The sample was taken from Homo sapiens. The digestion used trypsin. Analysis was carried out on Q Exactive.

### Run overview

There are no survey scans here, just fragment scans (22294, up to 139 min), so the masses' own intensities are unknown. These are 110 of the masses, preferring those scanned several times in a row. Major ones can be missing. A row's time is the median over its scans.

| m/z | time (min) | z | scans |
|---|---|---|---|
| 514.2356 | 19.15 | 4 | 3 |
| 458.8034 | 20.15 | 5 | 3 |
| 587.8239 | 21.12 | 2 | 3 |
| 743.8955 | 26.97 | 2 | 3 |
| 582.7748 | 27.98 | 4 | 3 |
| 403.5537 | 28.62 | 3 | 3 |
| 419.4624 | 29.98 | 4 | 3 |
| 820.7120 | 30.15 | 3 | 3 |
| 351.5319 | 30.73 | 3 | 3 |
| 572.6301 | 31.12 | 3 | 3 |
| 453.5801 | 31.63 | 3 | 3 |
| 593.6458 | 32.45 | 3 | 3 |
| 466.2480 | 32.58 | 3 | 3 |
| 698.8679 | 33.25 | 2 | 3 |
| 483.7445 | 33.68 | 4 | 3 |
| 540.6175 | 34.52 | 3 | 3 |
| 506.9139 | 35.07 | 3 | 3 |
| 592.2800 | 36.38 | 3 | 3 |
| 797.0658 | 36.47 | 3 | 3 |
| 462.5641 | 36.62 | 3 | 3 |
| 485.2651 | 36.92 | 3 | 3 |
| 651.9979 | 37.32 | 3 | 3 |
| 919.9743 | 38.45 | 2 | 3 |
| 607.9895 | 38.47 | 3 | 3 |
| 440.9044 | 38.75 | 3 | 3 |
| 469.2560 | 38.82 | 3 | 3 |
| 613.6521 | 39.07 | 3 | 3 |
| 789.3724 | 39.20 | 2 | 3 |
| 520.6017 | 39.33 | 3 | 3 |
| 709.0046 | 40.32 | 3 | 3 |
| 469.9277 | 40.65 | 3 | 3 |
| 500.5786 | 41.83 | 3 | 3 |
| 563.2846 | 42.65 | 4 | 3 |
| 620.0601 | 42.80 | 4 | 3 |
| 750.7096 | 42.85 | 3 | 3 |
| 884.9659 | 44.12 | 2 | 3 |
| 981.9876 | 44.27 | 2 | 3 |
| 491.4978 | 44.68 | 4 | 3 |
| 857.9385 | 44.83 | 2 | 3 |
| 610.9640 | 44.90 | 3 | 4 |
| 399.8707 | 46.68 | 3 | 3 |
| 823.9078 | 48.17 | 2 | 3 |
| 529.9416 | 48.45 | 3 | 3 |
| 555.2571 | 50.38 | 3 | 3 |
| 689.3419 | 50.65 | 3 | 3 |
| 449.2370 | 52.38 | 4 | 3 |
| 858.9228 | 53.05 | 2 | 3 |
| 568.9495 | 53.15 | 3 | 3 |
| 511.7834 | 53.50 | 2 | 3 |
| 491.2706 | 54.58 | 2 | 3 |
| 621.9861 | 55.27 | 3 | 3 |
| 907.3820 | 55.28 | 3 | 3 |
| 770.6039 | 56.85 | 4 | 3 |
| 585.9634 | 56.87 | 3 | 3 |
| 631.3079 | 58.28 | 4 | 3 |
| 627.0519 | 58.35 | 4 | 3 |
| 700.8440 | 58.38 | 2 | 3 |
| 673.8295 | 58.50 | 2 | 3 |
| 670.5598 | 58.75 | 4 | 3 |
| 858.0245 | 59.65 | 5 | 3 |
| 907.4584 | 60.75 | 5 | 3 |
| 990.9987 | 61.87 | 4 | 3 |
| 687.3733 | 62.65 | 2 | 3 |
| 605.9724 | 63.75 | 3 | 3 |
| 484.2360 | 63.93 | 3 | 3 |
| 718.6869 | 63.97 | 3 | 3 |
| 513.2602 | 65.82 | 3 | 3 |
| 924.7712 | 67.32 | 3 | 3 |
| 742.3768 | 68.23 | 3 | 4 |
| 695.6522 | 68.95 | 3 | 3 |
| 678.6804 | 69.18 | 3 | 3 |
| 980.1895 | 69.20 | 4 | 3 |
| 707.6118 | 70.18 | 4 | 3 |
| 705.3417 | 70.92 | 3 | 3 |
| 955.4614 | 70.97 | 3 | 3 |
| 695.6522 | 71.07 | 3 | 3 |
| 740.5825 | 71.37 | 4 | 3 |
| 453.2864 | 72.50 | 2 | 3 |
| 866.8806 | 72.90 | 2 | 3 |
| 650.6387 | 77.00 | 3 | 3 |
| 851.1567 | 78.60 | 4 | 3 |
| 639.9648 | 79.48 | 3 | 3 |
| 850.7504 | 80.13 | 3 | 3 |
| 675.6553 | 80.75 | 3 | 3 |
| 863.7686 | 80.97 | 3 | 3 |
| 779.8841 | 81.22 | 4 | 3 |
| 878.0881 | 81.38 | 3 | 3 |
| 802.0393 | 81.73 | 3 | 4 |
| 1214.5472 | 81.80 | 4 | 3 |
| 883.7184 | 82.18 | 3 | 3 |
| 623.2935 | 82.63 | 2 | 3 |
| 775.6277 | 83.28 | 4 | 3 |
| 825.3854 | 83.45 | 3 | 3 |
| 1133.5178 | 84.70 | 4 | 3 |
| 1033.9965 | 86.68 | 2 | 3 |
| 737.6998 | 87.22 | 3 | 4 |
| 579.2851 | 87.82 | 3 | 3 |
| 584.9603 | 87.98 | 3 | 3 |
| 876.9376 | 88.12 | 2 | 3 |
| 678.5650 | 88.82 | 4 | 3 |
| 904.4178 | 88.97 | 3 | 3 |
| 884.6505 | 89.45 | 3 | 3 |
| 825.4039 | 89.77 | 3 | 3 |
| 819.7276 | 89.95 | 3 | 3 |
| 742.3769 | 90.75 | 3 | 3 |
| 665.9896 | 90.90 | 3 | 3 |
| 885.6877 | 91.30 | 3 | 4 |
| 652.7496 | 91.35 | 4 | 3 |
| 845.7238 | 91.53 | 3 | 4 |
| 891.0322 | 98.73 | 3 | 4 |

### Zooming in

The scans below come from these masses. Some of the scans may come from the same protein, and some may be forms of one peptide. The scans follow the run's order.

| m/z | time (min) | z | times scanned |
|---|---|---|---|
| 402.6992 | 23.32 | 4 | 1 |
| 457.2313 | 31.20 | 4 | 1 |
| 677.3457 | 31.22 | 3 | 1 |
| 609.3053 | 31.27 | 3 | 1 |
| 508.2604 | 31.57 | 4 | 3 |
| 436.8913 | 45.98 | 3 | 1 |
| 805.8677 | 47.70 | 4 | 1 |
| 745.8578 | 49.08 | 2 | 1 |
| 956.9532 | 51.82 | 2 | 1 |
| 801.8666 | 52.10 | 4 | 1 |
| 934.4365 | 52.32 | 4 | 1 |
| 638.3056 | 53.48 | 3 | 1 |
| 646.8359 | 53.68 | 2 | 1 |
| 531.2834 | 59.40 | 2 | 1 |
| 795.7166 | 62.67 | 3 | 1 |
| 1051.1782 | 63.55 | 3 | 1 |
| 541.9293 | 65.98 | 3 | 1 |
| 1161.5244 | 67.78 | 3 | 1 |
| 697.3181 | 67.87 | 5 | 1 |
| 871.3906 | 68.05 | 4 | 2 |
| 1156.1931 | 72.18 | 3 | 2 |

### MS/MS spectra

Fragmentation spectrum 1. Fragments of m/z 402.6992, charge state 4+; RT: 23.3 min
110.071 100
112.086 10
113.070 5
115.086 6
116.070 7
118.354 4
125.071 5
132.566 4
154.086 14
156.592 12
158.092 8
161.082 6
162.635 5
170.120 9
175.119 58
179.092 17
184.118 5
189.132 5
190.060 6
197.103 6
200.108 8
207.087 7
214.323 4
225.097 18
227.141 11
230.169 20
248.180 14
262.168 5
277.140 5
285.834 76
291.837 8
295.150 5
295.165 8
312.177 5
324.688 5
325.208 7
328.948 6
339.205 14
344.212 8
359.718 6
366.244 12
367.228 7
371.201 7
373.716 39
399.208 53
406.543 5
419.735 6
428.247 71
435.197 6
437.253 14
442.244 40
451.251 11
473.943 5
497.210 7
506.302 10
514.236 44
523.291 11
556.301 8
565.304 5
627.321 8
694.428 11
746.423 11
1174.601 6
Annotated peaks: 175.119 y(1) +R; 312.177 y(2) +H; 156.592 y(2)^2; 399.208 y(3) +S; 200.108 y(3)^2; 514.236 y(4) +D; 627.321 y(5) +L; 367.228 b(1) +[+229.1629]-H; 184.118 b(1)^2; 262.168 b(2)^2 +R; 339.205 b(4)^2 +PG; 158.092 y(1)-NH3; 295.150 y(2)-NH3; 497.210 y(4)-NH3; 506.302 b(2)-NH3; 746.423 b(5)-H3PO4; 373.716 b(5)-H3PO4^2; 442.244 b(6)-H3PO4^2; 556.301 b(8)-H3PO4^2; 197.103 internal-SH-CO; 207.087 internal-SH-H2O; 225.097 internal-SH; 110.071 Imm-H; 112.086 Imm-R-NH3; 230.169 whole tag
Leading candidate: [+229.1629]-HRPGS[+79.9663]HLDSHR (high)
Protein: Drebrin (DBN1, Q16643)

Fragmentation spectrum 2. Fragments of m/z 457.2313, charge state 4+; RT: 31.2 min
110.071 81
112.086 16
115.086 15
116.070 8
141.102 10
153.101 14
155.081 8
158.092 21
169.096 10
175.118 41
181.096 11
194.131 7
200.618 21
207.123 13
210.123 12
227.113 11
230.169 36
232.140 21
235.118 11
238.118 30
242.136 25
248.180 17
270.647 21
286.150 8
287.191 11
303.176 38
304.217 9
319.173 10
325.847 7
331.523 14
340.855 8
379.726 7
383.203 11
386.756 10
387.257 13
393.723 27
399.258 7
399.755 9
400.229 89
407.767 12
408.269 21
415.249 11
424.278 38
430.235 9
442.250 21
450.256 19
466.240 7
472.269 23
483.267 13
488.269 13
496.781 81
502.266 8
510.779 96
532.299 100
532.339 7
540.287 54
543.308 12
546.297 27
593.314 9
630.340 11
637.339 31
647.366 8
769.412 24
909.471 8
Annotated peaks: 175.118 y(1) +R; 232.140 y(2) +G; 303.176 y(3) +A; 400.229 y(4) +P; 200.618 y(4)^2; 287.191 b(1) +[+229.1629]-G; 415.249 b(2) +Q; 472.269 b(3) +G; 543.308 b(4) +A; 630.340 b(5) +S; 393.723 b(6)^2 +R; 442.250 b(7)^2 +P; 510.779 b(8)^2 +H; 340.855 b(8)^3; 546.297 b(9)^2 +A; 158.092 y(1)-NH3; 286.150 y(3)-NH3; 383.203 y(4)-NH3; 483.267 y(5)-H3PO4; 242.136 y(5)-H3PO4^2; 540.287 y(6)-H3PO4; 270.647 y(6)-H3PO4^2; 637.339 y(7)-H3PO4; 319.173 y(7)-H3PO4^2; 593.314 y(12)-H3PO4^2; 769.412 b(6)-NH3; 502.266 b(8)-NH3^2; 387.257 a(2); 141.102 internal-AP-CO; 155.081 internal-PG; 169.096 internal-AP; 207.123 internal-PH-CO; 235.118 internal-PH; 110.071 Imm-H; 112.086 Imm-R-NH3; 230.169 whole tag
Leading candidate: [+229.1629]-GQGASRPHAPGT[+79.9663]PAGR (high)
Protein: ATP-dependent RNA helicase DDX54 (DDX54, Q8TDD1)

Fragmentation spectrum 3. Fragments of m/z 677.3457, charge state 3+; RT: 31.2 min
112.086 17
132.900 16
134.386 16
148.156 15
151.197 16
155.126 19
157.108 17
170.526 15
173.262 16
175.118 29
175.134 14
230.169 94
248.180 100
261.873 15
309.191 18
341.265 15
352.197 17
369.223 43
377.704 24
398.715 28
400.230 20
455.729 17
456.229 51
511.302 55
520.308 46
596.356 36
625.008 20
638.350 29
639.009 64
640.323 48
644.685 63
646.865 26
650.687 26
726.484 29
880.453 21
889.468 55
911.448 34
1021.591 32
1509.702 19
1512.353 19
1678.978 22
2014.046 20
Annotated peaks: 175.118 y(1) +R; 369.223 y(3) +PP; 726.484 y(4) +K[+229.1629]; 640.323 b(4); 398.715 b(5)^2 +R; 911.448 b(6) +D; 456.229 b(6)^2; 157.108 y(1)-H2O; 352.197 y(3)-NH3; 1021.591 y(7)-H3PO4; 511.302 y(7)-H3PO4^2; 646.865 y(9)-H3PO4^2; 644.685 precursor-H3PO4^3; 112.086 Imm-R-NH3; 230.169 whole tag
Leading candidate: [+229.1629]-GTHDRDPS[+79.9663]EK[+229.1629]PPR (high)
Protein: Cytoplasmic 60S subunit biogenesis factor ZNF622 (ZNF622, Q969S3)

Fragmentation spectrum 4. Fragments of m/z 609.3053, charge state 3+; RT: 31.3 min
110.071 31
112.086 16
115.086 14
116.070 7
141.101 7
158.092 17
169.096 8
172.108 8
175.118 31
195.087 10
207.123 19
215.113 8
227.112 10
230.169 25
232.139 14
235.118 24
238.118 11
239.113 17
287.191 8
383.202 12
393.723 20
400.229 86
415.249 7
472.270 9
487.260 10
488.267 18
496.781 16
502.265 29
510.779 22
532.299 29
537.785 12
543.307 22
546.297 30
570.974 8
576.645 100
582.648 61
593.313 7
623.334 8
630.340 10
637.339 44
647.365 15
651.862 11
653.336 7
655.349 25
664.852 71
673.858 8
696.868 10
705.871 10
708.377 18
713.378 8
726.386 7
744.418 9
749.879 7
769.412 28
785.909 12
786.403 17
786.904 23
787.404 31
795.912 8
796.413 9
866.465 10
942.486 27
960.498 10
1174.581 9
Same neutral mass as scan 2, at another charge and at about the same time. Recurring here: that scan's b(4), b(5), b(6)^2, b(8)^2, b(9)^2, y(1), y(2) and y(4).
Annotated peaks: 175.118 y(1) +R; 232.139 y(2) +G; 400.229 y(4) +PA; 287.191 b(1) +[+229.1629]-G; 415.249 b(2) +Q; 472.270 b(3) +G; 543.307 b(4) +A; 630.340 b(5) +S; 393.723 b(6)^2 +R; 510.779 b(8)^2 +PH; 546.297 b(9)^2 +A; 623.334 b(11)^2 +PG; 158.092 y(1)-NH3; 215.113 y(2)-NH3; 383.202 y(4)-NH3; 637.339 y(7)-H3PO4; 708.377 y(8)-H3PO4; 942.486 y(10)-H3PO4; 593.313 y(12)-H3PO4^2; 769.412 b(6)-NH3; 866.465 b(7)-NH3; 502.265 b(8)-NH3^2; 537.785 b(9)-NH3^2; 664.852 b(12)-H3PO4^2; 713.378 b(13)-H3PO4^2; 576.645 precursor-H3PO4^3; 141.101 internal-AP-CO; 169.096 internal-AP; 207.123 internal-PH-CO; 235.118 internal-PH; 110.071 Imm-H; 112.086 Imm-R-NH3; 230.169 whole tag
Leading candidate: [+229.1629]-GQGASRPHAPGT[+79.9663]PAGR (high)
Protein: ATP-dependent RNA helicase DDX54 (DDX54, Q8TDD1)

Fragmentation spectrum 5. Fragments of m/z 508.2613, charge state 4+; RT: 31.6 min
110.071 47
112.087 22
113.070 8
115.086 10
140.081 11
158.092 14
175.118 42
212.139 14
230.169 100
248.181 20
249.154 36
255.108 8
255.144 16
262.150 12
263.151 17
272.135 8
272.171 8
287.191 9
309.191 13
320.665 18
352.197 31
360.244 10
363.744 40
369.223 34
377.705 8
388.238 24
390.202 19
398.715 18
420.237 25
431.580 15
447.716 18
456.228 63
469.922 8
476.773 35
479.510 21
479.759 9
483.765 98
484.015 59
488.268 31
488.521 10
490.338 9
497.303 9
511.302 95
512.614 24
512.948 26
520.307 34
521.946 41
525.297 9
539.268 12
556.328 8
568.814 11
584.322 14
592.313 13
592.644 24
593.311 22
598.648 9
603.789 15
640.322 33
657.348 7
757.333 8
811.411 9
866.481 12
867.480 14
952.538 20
The same neutral mass as scan 3, in a different charge state and at about the same time. Shared peaks include that scan's b(4), b(5)^2, b(6)^2, y(1) and y(3).
Annotated peaks: 175.118 y(1) +R; 272.171 y(2) +P; 369.223 y(3) +P; 363.744 y(4)^2 +K[+229.1629]; 287.191 b(1) +[+229.1629]-G; 388.238 b(2) +T; 525.297 b(3) +H; 263.151 b(3)^2; 640.322 b(4) +D; 320.665 b(4)^2; 398.715 b(5)^2 +R; 456.228 b(6)^2 +D; 158.092 y(1)-NH3; 255.144 y(2)-NH3; 352.197 y(3)-NH3; 511.302 y(7)-H3PO4^2; 568.814 y(8)-H3PO4^2; 390.202 b(5)-NH3^2; 447.716 b(6)-NH3^2; 539.268 b(8)-H3PO4^2; 603.789 b(9)-H3PO4^2; 360.244 a(2); 497.303 a(3); 483.765 precursor-H3PO4^4; 272.135 internal-DR; 110.071 Imm-H; 112.087 Imm-R-NH3; 230.169 whole tag; 484.015 precursor-H3PO4^4+i
Leading candidate: [+229.1629]-GTHDRDPS[+79.9663]EK[+229.1629]PPR (high)
Protein: Cytoplasmic 60S subunit biogenesis factor ZNF622 (ZNF622, Q969S3)

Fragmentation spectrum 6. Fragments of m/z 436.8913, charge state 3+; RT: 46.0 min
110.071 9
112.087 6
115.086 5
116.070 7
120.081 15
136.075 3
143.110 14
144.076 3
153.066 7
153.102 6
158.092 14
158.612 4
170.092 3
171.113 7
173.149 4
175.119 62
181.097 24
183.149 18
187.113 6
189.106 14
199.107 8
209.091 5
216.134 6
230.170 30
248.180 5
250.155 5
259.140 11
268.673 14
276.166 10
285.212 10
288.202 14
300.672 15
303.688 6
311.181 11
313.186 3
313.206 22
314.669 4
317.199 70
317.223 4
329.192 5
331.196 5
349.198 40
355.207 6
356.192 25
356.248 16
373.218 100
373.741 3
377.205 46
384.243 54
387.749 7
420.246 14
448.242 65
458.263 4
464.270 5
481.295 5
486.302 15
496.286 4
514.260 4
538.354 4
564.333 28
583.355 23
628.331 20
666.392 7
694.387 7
Annotated peaks: 175.119 y(1) +R; 276.166 y(2) +T; 373.218 y(3) +P; 187.113 y(3)^2; 486.302 y(4) +I; 583.355 y(5) +P; 377.205 b(1) +[+229.1629]-M[+15.9949]; 448.242 b(2) +A; 158.092 y(1)-NH3; 259.140 y(2)-NH3; 355.207 y(3)-H2O; 356.192 y(3)-NH3; 666.392 y(6)-H3PO4; 384.243 b(2)-CH4SO; 481.295 b(3)-CH4SO; 628.331 b(4)-H3PO4; 420.246 a(2); 171.113 internal-PT-CO; 181.097 internal-PT-H2O; 199.107 internal-PT; 112.087 Imm-R-NH3; 230.170 whole tag
Leading candidate: [+229.1629]-M[+15.9949]APT[+79.9663]PIPTR (high)
Protein: Drebrin (DBN1, Q16643)

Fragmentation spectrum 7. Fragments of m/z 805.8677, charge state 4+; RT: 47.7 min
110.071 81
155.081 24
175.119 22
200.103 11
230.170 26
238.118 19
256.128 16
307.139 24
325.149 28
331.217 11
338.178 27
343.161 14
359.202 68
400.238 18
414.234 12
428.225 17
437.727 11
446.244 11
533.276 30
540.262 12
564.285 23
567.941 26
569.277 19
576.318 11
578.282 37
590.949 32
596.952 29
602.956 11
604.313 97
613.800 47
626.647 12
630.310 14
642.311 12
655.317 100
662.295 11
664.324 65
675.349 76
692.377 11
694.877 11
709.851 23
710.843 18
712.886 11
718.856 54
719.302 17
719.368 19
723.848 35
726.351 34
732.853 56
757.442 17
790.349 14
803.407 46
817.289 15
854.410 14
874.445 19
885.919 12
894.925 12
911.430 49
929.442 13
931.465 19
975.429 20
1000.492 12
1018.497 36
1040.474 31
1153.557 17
Annotated peaks: 175.119 y(1) +R; 359.202 y(3) +PS; 817.289 y(7); 446.244 b(2) +[+229.1629]-ES; 533.276 b(3) +S; 604.313 b(4) +A; 675.349 b(5) +A; 803.407 b(6) +Q; 874.445 b(7) +A; 931.465 b(8) +G; 1018.497 b(9) +S; 578.282 b(10)^2 +H; 613.800 b(11)^2 +A; 664.324 b(12)^2 +T; 732.853 b(13)^2 +H; 540.262 b(15)^3 +PG; 602.956 b(17)^3 +TS; 428.225 y(4)-H3PO4; 662.295 y(6)-H3PO4; 790.349 y(8)-H3PO4; 975.429 y(11)-H3PO4; 1000.492 b(9)-H2O; 569.277 b(10)-H2O^2; 655.317 b(12)-H2O^2; 723.848 b(13)-H2O^2; 894.925 b(17)-H2O^2; 331.217 a(1); 576.318 a(4); 155.081 internal-PG; 200.103 internal-AQ; 238.118 internal-PGT-H2O; 256.128 internal-PGT; 343.161 internal-PGTS; 110.071 Imm-H; 230.170 whole tag
Leading candidate: [+229.1629]-ESSAAQAGSHATHPGTSVLEGGAAGSM[+15.9949]S[+79.9663]PSR (high)
Protein: NHS-like protein 1 (NHSL1, Q5SYE7)

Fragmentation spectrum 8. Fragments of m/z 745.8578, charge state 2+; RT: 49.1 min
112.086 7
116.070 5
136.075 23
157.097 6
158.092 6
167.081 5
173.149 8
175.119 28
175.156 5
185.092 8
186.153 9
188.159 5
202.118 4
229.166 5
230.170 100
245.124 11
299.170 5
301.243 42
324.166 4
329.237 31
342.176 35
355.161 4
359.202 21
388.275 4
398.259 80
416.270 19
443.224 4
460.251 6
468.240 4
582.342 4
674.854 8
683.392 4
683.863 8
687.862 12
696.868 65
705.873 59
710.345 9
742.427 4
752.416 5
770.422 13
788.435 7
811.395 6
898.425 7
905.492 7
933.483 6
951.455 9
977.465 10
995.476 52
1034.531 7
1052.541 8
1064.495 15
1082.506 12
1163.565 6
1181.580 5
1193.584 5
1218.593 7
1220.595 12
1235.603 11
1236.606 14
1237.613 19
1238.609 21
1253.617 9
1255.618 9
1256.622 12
Annotated peaks: 175.119 y(1) +R; 359.202 y(3) +PS; 460.251 y(4) +T; 710.345 y(6) +SY; 811.395 y(7) +T; 898.425 y(8) +S; 995.476 y(9) +P; 329.237 b(1) +[+229.1629]-V; 158.092 y(1)-NH3; 245.124 y(2)-NH3; 342.176 y(3)-NH3; 443.224 y(4)-NH3; 977.465 y(9)-H2O; 1064.495 y(10)-H3PO4; 398.259 b(2)-H3PO4; 582.342 b(4)-H3PO4; 683.392 b(5)-H3PO4; 770.422 b(6)-H3PO4; 933.483 b(7)-H3PO4; 1034.531 b(8)-H3PO4; 301.243 a(1); 468.240 a(2); 696.868 precursor-H3PO4^2; 157.097 internal-PS-CO; 167.081 internal-PS-H2O; 185.092 internal-PS; 112.086 Imm-R-NH3; 136.075 Imm-Y; 230.170 whole tag
Leading candidate: [+229.1629]-VS[+79.9663]PSTSYTPSR (high)
Protein: Mini-chromosome maintenance complex-binding protein (MCMBP, Q9BTE3)

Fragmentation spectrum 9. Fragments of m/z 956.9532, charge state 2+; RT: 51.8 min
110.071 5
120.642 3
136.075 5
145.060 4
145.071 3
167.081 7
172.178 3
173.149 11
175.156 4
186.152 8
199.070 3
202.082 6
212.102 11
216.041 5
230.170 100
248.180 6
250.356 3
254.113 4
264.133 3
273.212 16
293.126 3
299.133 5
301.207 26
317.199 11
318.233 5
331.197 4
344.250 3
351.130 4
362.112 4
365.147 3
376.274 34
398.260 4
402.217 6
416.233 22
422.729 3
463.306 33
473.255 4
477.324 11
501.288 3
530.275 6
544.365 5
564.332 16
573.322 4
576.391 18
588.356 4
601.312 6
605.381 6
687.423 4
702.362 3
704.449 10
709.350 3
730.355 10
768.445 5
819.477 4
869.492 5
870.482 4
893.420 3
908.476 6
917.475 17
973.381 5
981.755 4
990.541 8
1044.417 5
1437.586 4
Annotated peaks: 376.274 y(1) +K[+229.1629]; 477.324 y(2) +T; 605.381 y(3) +Q; 768.445 y(4) +Y; 869.492 y(5) +T; 301.207 b(1) +[+229.1629]-A; 416.233 b(2) +D; 473.255 b(3) +G; 530.275 b(4) +G; 601.312 b(5) +A; 730.355 b(6) +E; 973.381 b(7) +Y[+79.9663]; 1044.417 b(8) +A; 588.356 y(3)-NH3; 273.212 a(1); 573.322 a(5); 702.362 a(6); 136.075 Imm-Y; 216.041 Imm-Y(ph); 230.170 whole tag
Leading candidate: [+229.1629]-ADGGAEY[+79.9663]ATYQTK[+229.1629] (fairly high)
Protein: Isoform B of Membrane cofactor protein (CD46, P15529-2) (or a close relative)

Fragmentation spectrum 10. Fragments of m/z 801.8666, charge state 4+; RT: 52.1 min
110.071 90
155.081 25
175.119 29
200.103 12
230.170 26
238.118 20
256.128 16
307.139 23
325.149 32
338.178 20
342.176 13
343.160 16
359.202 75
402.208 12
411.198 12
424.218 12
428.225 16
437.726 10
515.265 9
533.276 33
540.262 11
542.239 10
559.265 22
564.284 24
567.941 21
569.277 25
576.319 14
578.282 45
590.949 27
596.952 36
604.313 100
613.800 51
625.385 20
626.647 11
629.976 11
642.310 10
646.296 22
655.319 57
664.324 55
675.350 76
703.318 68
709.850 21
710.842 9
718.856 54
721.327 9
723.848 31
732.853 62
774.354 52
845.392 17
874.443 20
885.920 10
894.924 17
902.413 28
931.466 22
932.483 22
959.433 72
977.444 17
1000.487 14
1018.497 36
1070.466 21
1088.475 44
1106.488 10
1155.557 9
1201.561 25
Compared with scan 7, this peptide measures about 16.00 Da lighter. The peaks in common include that scan's b(9), b(10)^2, b(11)^2, b(12)^2, b(13)^2, b(15)^3, y(1) and y(3).
Annotated peaks: 175.119 y(1) +R; 359.202 y(3) +PS; 533.276 b(3) +[+229.1629]-ESS; 604.313 b(4) +A; 675.350 b(5) +A; 874.443 b(7) +QA; 931.466 b(8) +G; 1018.497 b(9) +S; 1155.557 b(10) +H; 578.282 b(10)^2; 613.800 b(11)^2 +A; 664.324 b(12)^2 +T; 732.853 b(13)^2 +H; 540.262 b(15)^3 +PG; 342.176 y(3)-NH3; 428.225 y(4)-H3PO4; 559.265 y(5)-H3PO4; 646.296 y(6)-H3PO4; 703.318 y(7)-H3PO4; 774.354 y(8)-H3PO4; 845.392 y(9)-H3PO4; 902.413 y(10)-H3PO4; 959.433 y(11)-H3PO4; 1088.475 y(12)-H3PO4; 1201.561 y(13)-H3PO4; 515.265 b(3)-H2O; 1000.487 b(9)-H2O; 569.277 b(10)-H2O^2; 655.319 b(12)-H2O^2; 723.848 b(13)-H2O^2; 894.924 b(17)-H2O^2; 576.319 a(4); 155.081 internal-PG; 200.103 internal-AQ; 238.118 internal-PGT-H2O; 256.128 internal-PGT; 343.160 internal-PGTS; 110.071 Imm-H; 230.170 whole tag
Leading candidate: [+229.1629]-ESSAAQAGSHATHPGTSVLEGGAAGSMS[+79.9663]PSR (high)
Protein: NHS-like protein 1 (NHSL1, Q5SYE7)

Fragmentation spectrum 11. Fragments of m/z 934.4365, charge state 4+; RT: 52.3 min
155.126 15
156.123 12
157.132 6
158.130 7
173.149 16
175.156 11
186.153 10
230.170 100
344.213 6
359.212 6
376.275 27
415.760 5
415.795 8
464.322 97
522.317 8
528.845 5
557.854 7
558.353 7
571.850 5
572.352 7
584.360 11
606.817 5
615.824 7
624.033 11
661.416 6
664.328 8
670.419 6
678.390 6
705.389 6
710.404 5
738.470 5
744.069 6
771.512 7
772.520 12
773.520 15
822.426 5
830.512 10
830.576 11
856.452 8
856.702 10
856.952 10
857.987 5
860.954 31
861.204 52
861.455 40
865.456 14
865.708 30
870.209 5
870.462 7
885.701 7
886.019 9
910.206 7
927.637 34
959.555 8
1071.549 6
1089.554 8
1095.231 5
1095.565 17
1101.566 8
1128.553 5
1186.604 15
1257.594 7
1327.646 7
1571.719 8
Annotated peaks: none
Leading candidate: none found

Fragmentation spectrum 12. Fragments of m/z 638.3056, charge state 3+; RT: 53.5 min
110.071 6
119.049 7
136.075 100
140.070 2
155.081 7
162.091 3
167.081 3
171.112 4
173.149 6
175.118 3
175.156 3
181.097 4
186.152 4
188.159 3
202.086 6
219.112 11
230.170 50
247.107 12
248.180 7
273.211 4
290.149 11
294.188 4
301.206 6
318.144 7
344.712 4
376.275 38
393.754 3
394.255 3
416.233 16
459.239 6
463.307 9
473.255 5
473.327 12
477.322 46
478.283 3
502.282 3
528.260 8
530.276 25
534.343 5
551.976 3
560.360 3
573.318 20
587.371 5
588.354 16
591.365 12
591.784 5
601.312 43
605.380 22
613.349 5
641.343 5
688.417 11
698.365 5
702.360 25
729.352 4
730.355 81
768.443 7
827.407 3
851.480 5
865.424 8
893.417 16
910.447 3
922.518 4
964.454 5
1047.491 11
The same neutral mass as scan 9, in a different charge state, but 2 min later. A modification may sit on another residue here, which would move the fragments between the two sites. Recurring here: scan 9's b(3), b(4), b(5), b(6), y(1), y(2), y(3) and y(4).
Annotated peaks: 376.275 y(1) +K[+229.1629]; 477.322 y(2) +T; 605.380 y(3) +Q; 768.443 y(4) +Y; 301.206 b(1) +[+229.1629]-A; 416.233 b(2) +D; 473.255 b(3) +G; 530.276 b(4) +G; 601.312 b(5) +A; 730.355 b(6) +E; 893.417 b(7) +Y; 964.454 b(8) +A; 587.371 y(3)-H2O; 588.354 y(3)-NH3; 294.188 y(3)-H2O^2; 851.480 y(5)-H3PO4; 922.518 y(6)-H3PO4; 1047.491 b(9)-H3PO4; 273.211 a(1); 502.282 a(4); 573.318 a(5); 702.360 a(6); 865.424 a(7); 136.075 Imm-Y; 230.170 whole tag
Leading candidate: [+229.1629]-ADGGAEYAT[+79.9663]YQTK[+229.1629] (high)
Protein: Isoform B of Membrane cofactor protein (CD46, P15529-2) (or a close relative)

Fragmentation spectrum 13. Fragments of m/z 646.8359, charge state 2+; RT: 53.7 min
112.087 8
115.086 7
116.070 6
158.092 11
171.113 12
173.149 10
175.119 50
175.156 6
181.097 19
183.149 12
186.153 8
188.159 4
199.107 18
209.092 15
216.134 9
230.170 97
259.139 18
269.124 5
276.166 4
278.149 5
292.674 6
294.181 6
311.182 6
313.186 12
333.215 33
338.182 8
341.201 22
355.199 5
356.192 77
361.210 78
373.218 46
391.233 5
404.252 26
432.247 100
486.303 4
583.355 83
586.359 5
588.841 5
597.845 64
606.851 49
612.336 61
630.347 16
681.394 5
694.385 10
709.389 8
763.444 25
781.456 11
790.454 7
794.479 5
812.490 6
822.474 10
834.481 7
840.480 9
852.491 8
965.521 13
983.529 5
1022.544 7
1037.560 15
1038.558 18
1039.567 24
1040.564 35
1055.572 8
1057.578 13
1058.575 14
Against scan 6, the neutral mass is about 15.99 Da lighter. Recurring here: scan 6's y(1), y(2), y(3), y(4) and y(5). Shifted by that mass: scan 6's b(1) to 361.210, b(2) to 432.247.
Annotated peaks: 175.119 y(1) +R; 276.166 y(2) +T; 373.218 y(3) +P; 486.303 y(4) +I; 583.355 y(5) +P; 361.210 b(1) +[+229.1629]-M; 432.247 b(2) +A; 158.092 y(1)-NH3; 259.139 y(2)-NH3; 356.192 y(3)-NH3; 763.444 y(7)-H3PO4; 834.481 y(8)-H3PO4; 612.336 b(4)-H3PO4; 709.389 b(5)-H3PO4; 822.474 b(6)-H3PO4; 333.215 a(1); 404.252 a(2); 597.845 precursor-H3PO4^2; 171.113 internal-PT-CO; 181.097 internal-PT-H2O; 199.107 internal-PT; 112.087 Imm-R-NH3; 230.170 whole tag
Leading candidate: [+229.1629]-MAPT[+79.9663]PIPTR (high)
Protein: Drebrin (DBN1, Q16643)

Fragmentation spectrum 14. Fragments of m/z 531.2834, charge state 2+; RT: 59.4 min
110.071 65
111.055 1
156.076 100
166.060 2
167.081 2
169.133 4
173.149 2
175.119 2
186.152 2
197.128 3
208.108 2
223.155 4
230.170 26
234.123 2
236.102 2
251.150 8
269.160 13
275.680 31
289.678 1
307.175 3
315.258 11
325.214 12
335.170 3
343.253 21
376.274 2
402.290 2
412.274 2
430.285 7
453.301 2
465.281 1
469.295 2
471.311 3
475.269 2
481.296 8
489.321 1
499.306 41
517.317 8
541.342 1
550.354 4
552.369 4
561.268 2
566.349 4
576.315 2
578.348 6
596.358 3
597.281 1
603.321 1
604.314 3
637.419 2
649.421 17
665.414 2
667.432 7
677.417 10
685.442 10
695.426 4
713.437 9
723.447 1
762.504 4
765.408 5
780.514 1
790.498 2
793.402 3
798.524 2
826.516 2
Annotated peaks: 156.076 y(1) +H; 269.160 y(2) +L; 465.281 y(4) +PV; 343.253 b(1) +[+229.1629]-L; 430.285 b(2) +S; 597.281 b(3) +S[+79.9663]; 793.402 b(5) +PV; 251.150 y(2)-H2O; 412.274 b(2)-H2O; 499.306 b(3)-H3PO4; 596.358 b(4)-H3PO4; 695.426 b(5)-H3PO4; 315.258 a(1); 402.290 a(2); 765.408 a(5); 169.133 internal-PV-CO; 197.128 internal-PV; 110.071 Imm-H; 230.170 whole tag
Leading candidate: [+229.1629]-LSS[+79.9663]PVLH (high)
Protein: Drebrin (DBN1, Q16643)

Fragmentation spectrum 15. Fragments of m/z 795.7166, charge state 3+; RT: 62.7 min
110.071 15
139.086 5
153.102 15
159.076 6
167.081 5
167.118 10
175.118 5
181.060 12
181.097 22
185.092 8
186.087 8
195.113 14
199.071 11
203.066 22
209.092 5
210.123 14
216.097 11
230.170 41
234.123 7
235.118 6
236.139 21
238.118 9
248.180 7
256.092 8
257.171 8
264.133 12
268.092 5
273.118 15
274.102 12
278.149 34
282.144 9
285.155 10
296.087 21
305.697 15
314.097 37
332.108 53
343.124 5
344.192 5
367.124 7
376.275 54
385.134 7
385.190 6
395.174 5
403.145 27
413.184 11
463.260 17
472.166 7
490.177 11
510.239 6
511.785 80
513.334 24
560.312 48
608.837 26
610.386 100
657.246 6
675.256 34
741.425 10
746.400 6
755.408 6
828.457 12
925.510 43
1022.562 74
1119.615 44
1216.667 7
Annotated peaks: 376.275 y(1) +K[+229.1629]; 513.334 y(2) +H; 257.171 y(2)^2; 610.386 y(3) +P; 305.697 y(3)^2; 741.425 y(4) +M; 828.457 y(5) +S; 925.510 y(6) +P; 463.260 y(6)^2; 1022.562 y(7) +P; 511.785 y(7)^2; 1119.615 y(8) +P; 560.312 y(8)^2; 1216.667 y(9) +P; 608.837 y(9)^2; 332.108 b(3) +[+42.0106]-SSD; 403.145 b(4) +A; 490.177 b(5) +S; 675.256 b(7) +QG; 199.071 b(2)-H2O; 314.097 b(3)-H2O; 385.134 b(4)-H2O; 472.166 b(5)-H2O; 657.246 b(7)-H2O; 159.076 internal-AS; 167.081 internal-PS-H2O; 167.118 internal-PP-CO; 185.092 internal-PS; 186.087 internal-QG; 195.113 internal-PP; 203.066 internal-SD; 216.097 internal-SQ; 235.118 internal-PH; 256.092 internal-SDA-H2O; 264.133 internal-PPS-H2O; 273.118 internal-SQG; 274.102 internal-SDA; 282.144 internal-PPS; 285.155 internal-QGV; 413.184 internal-PPSM; 510.239 internal-PPPSM; 110.071 Imm-H; 230.170 whole tag
Leading candidate: [+42.0106]-SSDASQGVITT[+79.9663]PPPPSMPHK[+229.1629] (medium); [+42.0106]-SSDASQGVIT[+79.9663]TPPPPSMPHK[+229.1629] (very low)
The site of the modification is ambiguous.
Protein: Gamma-adducin (ADD3, Q9UEY8)

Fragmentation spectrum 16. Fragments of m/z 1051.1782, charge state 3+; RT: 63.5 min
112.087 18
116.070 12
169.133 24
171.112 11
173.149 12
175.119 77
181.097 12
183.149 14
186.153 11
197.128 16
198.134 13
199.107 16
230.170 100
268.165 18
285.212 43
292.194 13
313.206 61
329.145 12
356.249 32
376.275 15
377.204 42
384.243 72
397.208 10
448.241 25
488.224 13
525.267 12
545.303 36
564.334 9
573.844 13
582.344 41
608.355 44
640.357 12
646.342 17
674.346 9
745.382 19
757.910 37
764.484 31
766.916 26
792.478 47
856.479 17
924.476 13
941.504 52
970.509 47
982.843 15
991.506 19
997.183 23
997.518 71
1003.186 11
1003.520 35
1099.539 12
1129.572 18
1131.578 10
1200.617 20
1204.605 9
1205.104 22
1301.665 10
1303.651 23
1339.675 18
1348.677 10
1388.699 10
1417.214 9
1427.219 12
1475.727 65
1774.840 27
Compared with scan 6, this peptide measures about 1842.86 Da heavier. The peaks in common include that scan's b(1), b(2) and y(1).
Annotated peaks: 175.119 y(1) +R; 674.346 y(5); 745.382 y(6) +A; 941.504 y(8) +PV; 1129.572 y(10) +ST; 1200.617 y(11) +A; 1301.665 y(12) +T; 1388.699 y(13) +S; 1475.727 y(14) +S; 1774.840 y(17) +PSD; 377.204 b(1) +[+229.1629]-M[+15.9949]; 448.241 b(2) +A; 646.342 b(4) +PT; 856.479 b(6) +PI; 924.476 y(8)-NH3; 1099.539 y(21)-H3PO4^2; 1204.605 y(23)-H3PO4^2; 1303.651 y(25)-H3PO4^2; 384.243 b(2)-CH4SO; 582.344 b(4)-CH4SO; 792.478 b(6)-CH4SO; 640.357 b(10)-H3PO4^2; 268.165 internal-PVA; 329.145 internal-AEQ; 397.208 internal-PVAE; 525.267 internal-PVAEQ; 112.087 Imm-R-NH3; 230.170 whole tag; 1205.104 y(23)-H3PO4^2+i
Leading candidate: [+229.1629]-M[+15.9949]APTPIPTRS[+79.9663]PSDSSTASTPVAEQIER (fairly high); [+229.1629]-M[+15.9949]APTPIPT[+79.9663]RSPSDSSTASTPVAEQIER (very low)
The site of the modification is ambiguous.
Protein: Drebrin (DBN1, Q16643)

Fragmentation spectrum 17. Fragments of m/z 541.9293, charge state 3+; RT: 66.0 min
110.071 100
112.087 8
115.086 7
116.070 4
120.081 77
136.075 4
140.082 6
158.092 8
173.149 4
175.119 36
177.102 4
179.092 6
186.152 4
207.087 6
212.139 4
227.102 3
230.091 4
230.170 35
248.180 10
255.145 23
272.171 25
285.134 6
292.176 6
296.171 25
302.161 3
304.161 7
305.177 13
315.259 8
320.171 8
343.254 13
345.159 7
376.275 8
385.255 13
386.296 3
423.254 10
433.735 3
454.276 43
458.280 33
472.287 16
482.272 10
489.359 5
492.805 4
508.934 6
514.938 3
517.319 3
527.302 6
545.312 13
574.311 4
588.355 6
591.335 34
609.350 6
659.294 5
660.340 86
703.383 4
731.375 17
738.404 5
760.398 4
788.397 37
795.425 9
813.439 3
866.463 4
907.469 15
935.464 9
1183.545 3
Annotated peaks: 175.119 y(1) +R; 272.171 y(2) +P; 385.255 y(3) +L; 345.159 y(5)^2 +HS[+79.9663]; 343.254 b(1) +[+229.1629]-L; 458.280 b(2) +D; 545.312 b(3) +S; 660.340 b(4) +D; 731.375 b(5) +A; 788.397 b(6) +G; 935.464 b(7) +F; 158.092 y(1)-NH3; 255.145 y(2)-NH3; 454.276 y(4)-H3PO4; 591.335 y(5)-H3PO4; 296.171 y(5)-H3PO4^2; 738.404 y(6)-H3PO4; 795.425 y(7)-H3PO4; 866.463 y(8)-H3PO4; 433.735 y(8)-H3PO4^2; 1183.545 y(11)-H3PO4; 527.302 b(3)-H2O; 315.259 a(1); 517.319 a(3); 703.383 a(5); 760.398 a(6); 907.469 a(7); 285.134 internal-FH; 110.071 Imm-H; 112.087 Imm-R-NH3; 120.081 Imm-F; 230.170 whole tag
Leading candidate: [+229.1629]-LDSDAGFHS[+79.9663]LPR (high)
Protein: NHS-like protein 1 (NHSL1, Q5SYE7)

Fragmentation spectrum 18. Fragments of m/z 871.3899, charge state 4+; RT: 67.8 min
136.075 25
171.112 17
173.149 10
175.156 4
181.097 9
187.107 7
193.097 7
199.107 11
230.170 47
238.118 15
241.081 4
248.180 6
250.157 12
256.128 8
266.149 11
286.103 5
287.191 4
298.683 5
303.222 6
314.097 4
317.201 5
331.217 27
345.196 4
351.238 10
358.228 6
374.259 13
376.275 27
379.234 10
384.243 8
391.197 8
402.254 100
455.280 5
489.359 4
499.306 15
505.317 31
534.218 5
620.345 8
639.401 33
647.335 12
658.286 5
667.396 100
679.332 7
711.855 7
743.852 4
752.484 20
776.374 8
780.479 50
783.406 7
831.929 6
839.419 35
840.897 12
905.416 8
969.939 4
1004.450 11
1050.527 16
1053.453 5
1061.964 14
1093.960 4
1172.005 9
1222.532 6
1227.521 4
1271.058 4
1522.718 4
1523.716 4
Annotated peaks: 376.275 y(1) +K[+229.1629]; 505.317 y(2) +E; 620.345 y(3) +D; 783.406 y(4) +Y; 679.332 y(9)^2; 743.852 y(10)^2 +E; 331.217 b(1) +[+229.1629]-T; 402.254 b(2) +A; 499.306 b(3) +P; 667.396 b(5) +PA; 780.479 b(6) +L; 1050.527 y(7)-CH4SO; 647.335 y(9)-CH4SO^2; 711.855 y(10)-CH4SO^2; 1093.960 y(16)-H3PO4^2; 384.243 b(2)-H2O; 303.222 a(1); 374.259 a(2); 639.401 a(5); 752.484 a(6); 171.112 internal-PT-CO; 181.097 internal-PT-H2O; 199.107 internal-PT; 238.118 internal-PTG-H2O; 256.128 internal-PTG; 266.149 internal-APP; 379.234 internal-PPAL; 534.218 internal-PTGYD; 136.075 Imm-Y; 230.170 whole tag
Leading candidate: [+229.1629]-TAPPALPTGYDS[+79.9663]EEEEESRPM[+15.9949]SYDEK[+229.1629] (low); [+229.1629]-TAPPALPT[+79.9663]GYDSEEEEESRPM[+15.9949]SYDEK[+229.1629] (very low); [+229.1629]-TAPPALPTGY[+79.9663]DSEEEEESRPM[+15.9949]SYDEK[+229.1629] (very low)
The site of the modification is ambiguous.
Protein: Bromodomain-containing protein 2 (BRD2, P25440)

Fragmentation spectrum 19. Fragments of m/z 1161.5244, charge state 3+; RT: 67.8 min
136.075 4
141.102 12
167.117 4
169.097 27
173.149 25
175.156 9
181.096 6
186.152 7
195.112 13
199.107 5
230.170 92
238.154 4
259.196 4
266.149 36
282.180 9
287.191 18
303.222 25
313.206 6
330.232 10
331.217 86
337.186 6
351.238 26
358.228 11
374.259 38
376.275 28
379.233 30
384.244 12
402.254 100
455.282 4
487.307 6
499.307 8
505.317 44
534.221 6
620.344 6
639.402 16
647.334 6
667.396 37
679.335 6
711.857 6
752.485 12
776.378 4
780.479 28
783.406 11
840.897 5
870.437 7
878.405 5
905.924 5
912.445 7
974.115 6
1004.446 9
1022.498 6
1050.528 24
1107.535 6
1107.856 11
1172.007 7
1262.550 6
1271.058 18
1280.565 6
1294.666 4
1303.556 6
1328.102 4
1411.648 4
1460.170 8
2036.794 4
Annotated peaks: 376.275 y(1) +K[+229.1629]; 505.317 y(2) +E; 620.344 y(3) +D; 783.406 y(4) +Y; 870.437 y(5) +S; 679.335 y(9)^2; 331.217 b(1) +[+229.1629]-T; 402.254 b(2) +A; 499.307 b(3) +P; 667.396 b(5) +PA; 780.479 b(6) +L; 487.307 y(2)-H2O; 1050.528 y(7)-CH4SO; 647.334 y(9)-CH4SO^2; 384.244 b(2)-H2O; 303.222 a(1); 374.259 a(2); 639.402 a(5); 752.485 a(6); 141.102 internal-AP-CO; 167.117 internal-PP-CO; 169.097 internal-AP; 195.112 internal-PP; 266.149 internal-APP; 282.180 internal-PAL; 337.186 internal-APPA; 379.233 internal-PPAL; 136.075 Imm-Y; 230.170 whole tag
Leading candidate: [+229.1629]-TAPPALPT[+79.9663]GYDSEEEEESRPM[+15.9949]SYDEK[+229.1629] (low); [+229.1629]-TAPPALPTGY[+79.9663]DSEEEEESRPM[+15.9949]SYDEK[+229.1629] (very low); [+229.1629]-TAPPALPTGYDS[+79.9663]EEEEESRPM[+15.9949]SYDEK[+229.1629] (very low)
The site of the modification is ambiguous.
Protein: Bromodomain-containing protein 2 (BRD2, P25440)

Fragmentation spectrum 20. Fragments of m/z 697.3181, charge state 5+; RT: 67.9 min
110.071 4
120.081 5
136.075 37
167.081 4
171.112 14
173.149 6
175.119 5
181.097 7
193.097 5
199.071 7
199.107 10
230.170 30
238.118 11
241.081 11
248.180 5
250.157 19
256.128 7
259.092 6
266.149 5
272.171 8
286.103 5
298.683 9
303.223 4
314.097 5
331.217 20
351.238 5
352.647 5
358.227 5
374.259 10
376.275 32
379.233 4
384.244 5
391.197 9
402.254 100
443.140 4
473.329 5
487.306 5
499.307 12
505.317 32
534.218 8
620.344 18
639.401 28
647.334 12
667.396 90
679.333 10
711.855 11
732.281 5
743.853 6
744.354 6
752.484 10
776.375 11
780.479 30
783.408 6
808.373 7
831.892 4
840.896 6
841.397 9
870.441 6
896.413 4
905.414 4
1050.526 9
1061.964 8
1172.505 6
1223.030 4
Annotated peaks: 376.275 y(1) +K[+229.1629]; 505.317 y(2) +E; 620.344 y(3) +D; 783.408 y(4) +Y; 870.441 y(5) +S; 679.333 y(9)^2; 743.853 y(10)^2 +E; 808.373 y(11)^2 +E; 331.217 b(1) +[+229.1629]-T; 402.254 b(2) +A; 499.307 b(3) +P; 667.396 b(5) +PA; 780.479 b(6) +L; 487.306 y(2)-H2O; 1050.526 y(7)-CH4SO; 647.334 y(9)-CH4SO^2; 711.855 y(10)-CH4SO^2; 776.375 y(11)-CH4SO^2; 384.244 b(2)-H2O; 303.223 a(1); 374.259 a(2); 639.401 a(5); 752.484 a(6); 241.081 internal-EE-H2O; 259.092 internal-EE; 266.149 internal-APP; 379.233 internal-PPAL; 136.075 Imm-Y; 230.170 whole tag; 744.354 y(10)^2+i
Leading candidate: [+229.1629]-TAPPALPT[+79.9663]GYDSEEEEESRPM[+15.9949]SYDEK[+229.1629] (low); [+229.1629]-TAPPALPTGYDS[+79.9663]EEEEESRPM[+15.9949]SYDEK[+229.1629] (very low); [+229.1629]-TAPPALPTGY[+79.9663]DSEEEEESRPM[+15.9949]SYDEK[+229.1629] (very low)
The site of the modification is ambiguous.
Protein: Bromodomain-containing protein 2 (BRD2, P25440)

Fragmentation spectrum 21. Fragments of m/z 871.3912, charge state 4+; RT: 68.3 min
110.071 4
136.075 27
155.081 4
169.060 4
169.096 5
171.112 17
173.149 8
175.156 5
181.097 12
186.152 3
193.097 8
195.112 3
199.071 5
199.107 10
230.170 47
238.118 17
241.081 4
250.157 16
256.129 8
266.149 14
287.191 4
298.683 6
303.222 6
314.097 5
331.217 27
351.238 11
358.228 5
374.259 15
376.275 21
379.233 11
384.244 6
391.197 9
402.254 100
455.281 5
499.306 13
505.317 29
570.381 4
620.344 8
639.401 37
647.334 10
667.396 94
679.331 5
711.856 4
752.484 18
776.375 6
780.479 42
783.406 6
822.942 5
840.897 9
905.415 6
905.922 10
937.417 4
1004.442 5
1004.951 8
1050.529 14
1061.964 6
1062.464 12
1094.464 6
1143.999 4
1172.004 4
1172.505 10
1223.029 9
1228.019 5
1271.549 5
Annotated peaks: 376.275 y(1) +K[+229.1629]; 505.317 y(2) +E; 620.344 y(3) +D; 783.406 y(4) +Y; 679.331 y(9)^2; 937.417 y(13)^2; 331.217 b(1) +[+229.1629]-T; 402.254 b(2) +A; 499.306 b(3) +P; 667.396 b(5) +PA; 780.479 b(6) +L; 1050.529 y(7)-CH4SO; 647.334 y(9)-CH4SO^2; 905.415 y(13)-CH4SO^2; 1094.464 y(16)-NH3^2; 384.244 b(2)-H2O; 303.222 a(1); 374.259 a(2); 639.401 a(5); 752.484 a(6); 169.096 internal-AP; 195.112 internal-PP; 266.149 internal-APP; 379.233 internal-PPAL; 136.075 Imm-Y; 230.170 whole tag; 905.922 y(13)-CH4SO^2+i
Leading candidate: [+229.1629]-TAPPALPT[+79.9663]GYDSEEEEESRPM[+15.9949]SYDEK[+229.1629] (very low); [+229.1629]-TAPPALPTGYDS[+79.9663]EEEEESRPM[+15.9949]SYDEK[+229.1629] (very low); [+229.1629]-TAPPALPTGY[+79.9663]DSEEEEESRPM[+15.9949]SYDEK[+229.1629] (very low)
The site of the modification is ambiguous.
Protein: Bromodomain-containing protein 2 (BRD2, P25440)

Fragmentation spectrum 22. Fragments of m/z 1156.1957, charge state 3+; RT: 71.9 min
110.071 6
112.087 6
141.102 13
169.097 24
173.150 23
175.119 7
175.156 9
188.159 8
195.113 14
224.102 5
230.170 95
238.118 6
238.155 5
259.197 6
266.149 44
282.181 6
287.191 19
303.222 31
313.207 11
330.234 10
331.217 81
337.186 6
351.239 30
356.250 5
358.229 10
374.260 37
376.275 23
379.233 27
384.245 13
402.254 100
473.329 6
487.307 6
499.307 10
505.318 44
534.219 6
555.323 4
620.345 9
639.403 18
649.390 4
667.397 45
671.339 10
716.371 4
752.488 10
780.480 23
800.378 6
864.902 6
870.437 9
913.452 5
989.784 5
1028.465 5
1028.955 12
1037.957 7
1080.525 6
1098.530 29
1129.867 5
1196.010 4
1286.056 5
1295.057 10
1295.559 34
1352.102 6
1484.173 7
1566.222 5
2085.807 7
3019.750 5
Annotated peaks: 376.275 y(1) +K[+229.1629]; 505.318 y(2) +E; 620.345 y(3) +D; 870.437 y(5) +SY; 1098.530 y(7) +PM; 671.339 y(9)^2 +SR; 800.378 y(11)^2 +EE; 864.902 y(12)^2 +E; 331.217 b(1) +[+229.1629]-T; 402.254 b(2) +A; 499.307 b(3) +P; 667.397 b(5) +PA; 780.480 b(6) +L; 487.307 y(2)-H2O; 1080.525 y(7)-H2O; 1196.010 y(18)-H3PO4^2; 1295.057 y(20)-H3PO4^2; 1484.173 y(24)-H3PO4^2; 384.245 b(2)-H2O; 649.390 b(5)-H2O; 303.222 a(1); 374.260 a(2); 639.403 a(5); 752.488 a(6); 141.102 internal-AP-CO; 169.097 internal-AP; 195.113 internal-PP; 266.149 internal-APP; 282.181 internal-PAL; 337.186 internal-APPA; 379.233 internal-PPAL; 534.219 internal-PTGYD; 112.087 Imm-R-NH3; 230.170 whole tag
Leading candidate: [+229.1629]-TAPPALPTGYDS[+79.9663]EEEEESRPMSYDEK[+229.1629] (medium); [+229.1629]-TAPPALPT[+79.9663]GYDSEEEEESRPMSYDEK[+229.1629] (very low)
The site of the modification is ambiguous.
Protein: Bromodomain-containing protein 2 (BRD2, P25440)

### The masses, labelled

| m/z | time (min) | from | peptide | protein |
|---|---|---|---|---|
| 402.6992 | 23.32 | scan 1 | [+229.1629]-HRPGS[+79.9663]HLDSHR | DBN1 |
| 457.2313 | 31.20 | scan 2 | [+229.1629]-GQGASRPHAPGT[+79.9663]PAGR | DDX54 |
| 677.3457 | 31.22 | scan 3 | [+229.1629]-GTHDRDPS[+79.9663]EK[+229.1629]PPR | ZNF622 |
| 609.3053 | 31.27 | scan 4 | [+229.1629]-GQGASRPHAPGT[+79.9663]PAGR | DDX54 |
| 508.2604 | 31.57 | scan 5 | [+229.1629]-GTHDRDPS[+79.9663]EK[+229.1629]PPR | ZNF622 |
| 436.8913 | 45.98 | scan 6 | [+229.1629]-M[+15.9949]APT[+79.9663]PIPTR | DBN1 |
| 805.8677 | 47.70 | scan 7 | [+229.1629]-ESSAAQAGSHATHPGTSVLEGGAAGSM[+15.9949]S[+79.9663]PSR | NHSL1 |
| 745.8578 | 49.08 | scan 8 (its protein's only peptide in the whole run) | [+229.1629]-VS[+79.9663]PSTSYTPSR | MCMBP (rests on one peptide) |
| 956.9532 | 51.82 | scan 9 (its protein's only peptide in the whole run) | [+229.1629]-ADGGAEY[+79.9663]ATYQTK[+229.1629] | CD46 (or a close relative) (rests on one peptide) |
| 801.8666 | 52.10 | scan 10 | [+229.1629]-ESSAAQAGSHATHPGTSVLEGGAAGSMS[+79.9663]PSR | NHSL1 |
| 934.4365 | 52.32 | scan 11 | no label | - |
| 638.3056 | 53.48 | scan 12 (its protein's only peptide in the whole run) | [+229.1629]-ADGGAEYAT[+79.9663]YQTK[+229.1629] | CD46 (or a close relative) (rests on one peptide) |
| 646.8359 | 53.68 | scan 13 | [+229.1629]-MAPT[+79.9663]PIPTR | DBN1 |
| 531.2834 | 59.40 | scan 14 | [+229.1629]-LSS[+79.9663]PVLH | DBN1 |
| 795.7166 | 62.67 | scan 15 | [+42.0106]-SSDASQGVITT[+79.9663]PPPPSMPHK[+229.1629] (site uncertain) | ADD3 |
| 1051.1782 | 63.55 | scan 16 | [+229.1629]-M[+15.9949]APTPIPTRS[+79.9663]PSDSSTASTPVAEQIER (site uncertain) | DBN1 |
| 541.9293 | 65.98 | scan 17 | [+229.1629]-LDSDAGFHS[+79.9663]LPR | NHSL1 |
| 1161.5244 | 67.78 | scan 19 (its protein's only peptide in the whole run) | [+229.1629]-TAPPALPT[+79.9663]GYDSEEEEESRPM[+15.9949]SYDEK[+229.1629] (site uncertain) | BRD2 (rests on one peptide) |
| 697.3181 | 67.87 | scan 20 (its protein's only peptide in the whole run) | [+229.1629]-TAPPALPT[+79.9663]GYDSEEEEESRPM[+15.9949]SYDEK[+229.1629] (site uncertain) | BRD2 (rests on one peptide) |
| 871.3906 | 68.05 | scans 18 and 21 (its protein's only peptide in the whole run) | [+229.1629]-TAPPALPTGYDS[+79.9663]EEEEESRPM[+15.9949]SYDEK[+229.1629] (site uncertain) | BRD2 (rests on one peptide) |
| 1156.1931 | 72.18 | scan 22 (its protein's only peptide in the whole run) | [+229.1629]-TAPPALPTGYDS[+79.9663]EEEEESRPMSYDEK[+229.1629] (site uncertain) | BRD2 (rests on one peptide) |

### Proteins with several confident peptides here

- Scans 1, 6, 13, 14 and 16: 4 peptides of Drebrin (DBN1, Q16643). These scans cover residues 140-146, 316-326 and 328-354 of its 649 residues.
- Scans 7, 10 and 17: 2 peptides of NHS-like protein 1 (NHSL1, Q5SYE7). These scans cover residues 320-331 and 1249-1279 of its 1610 residues.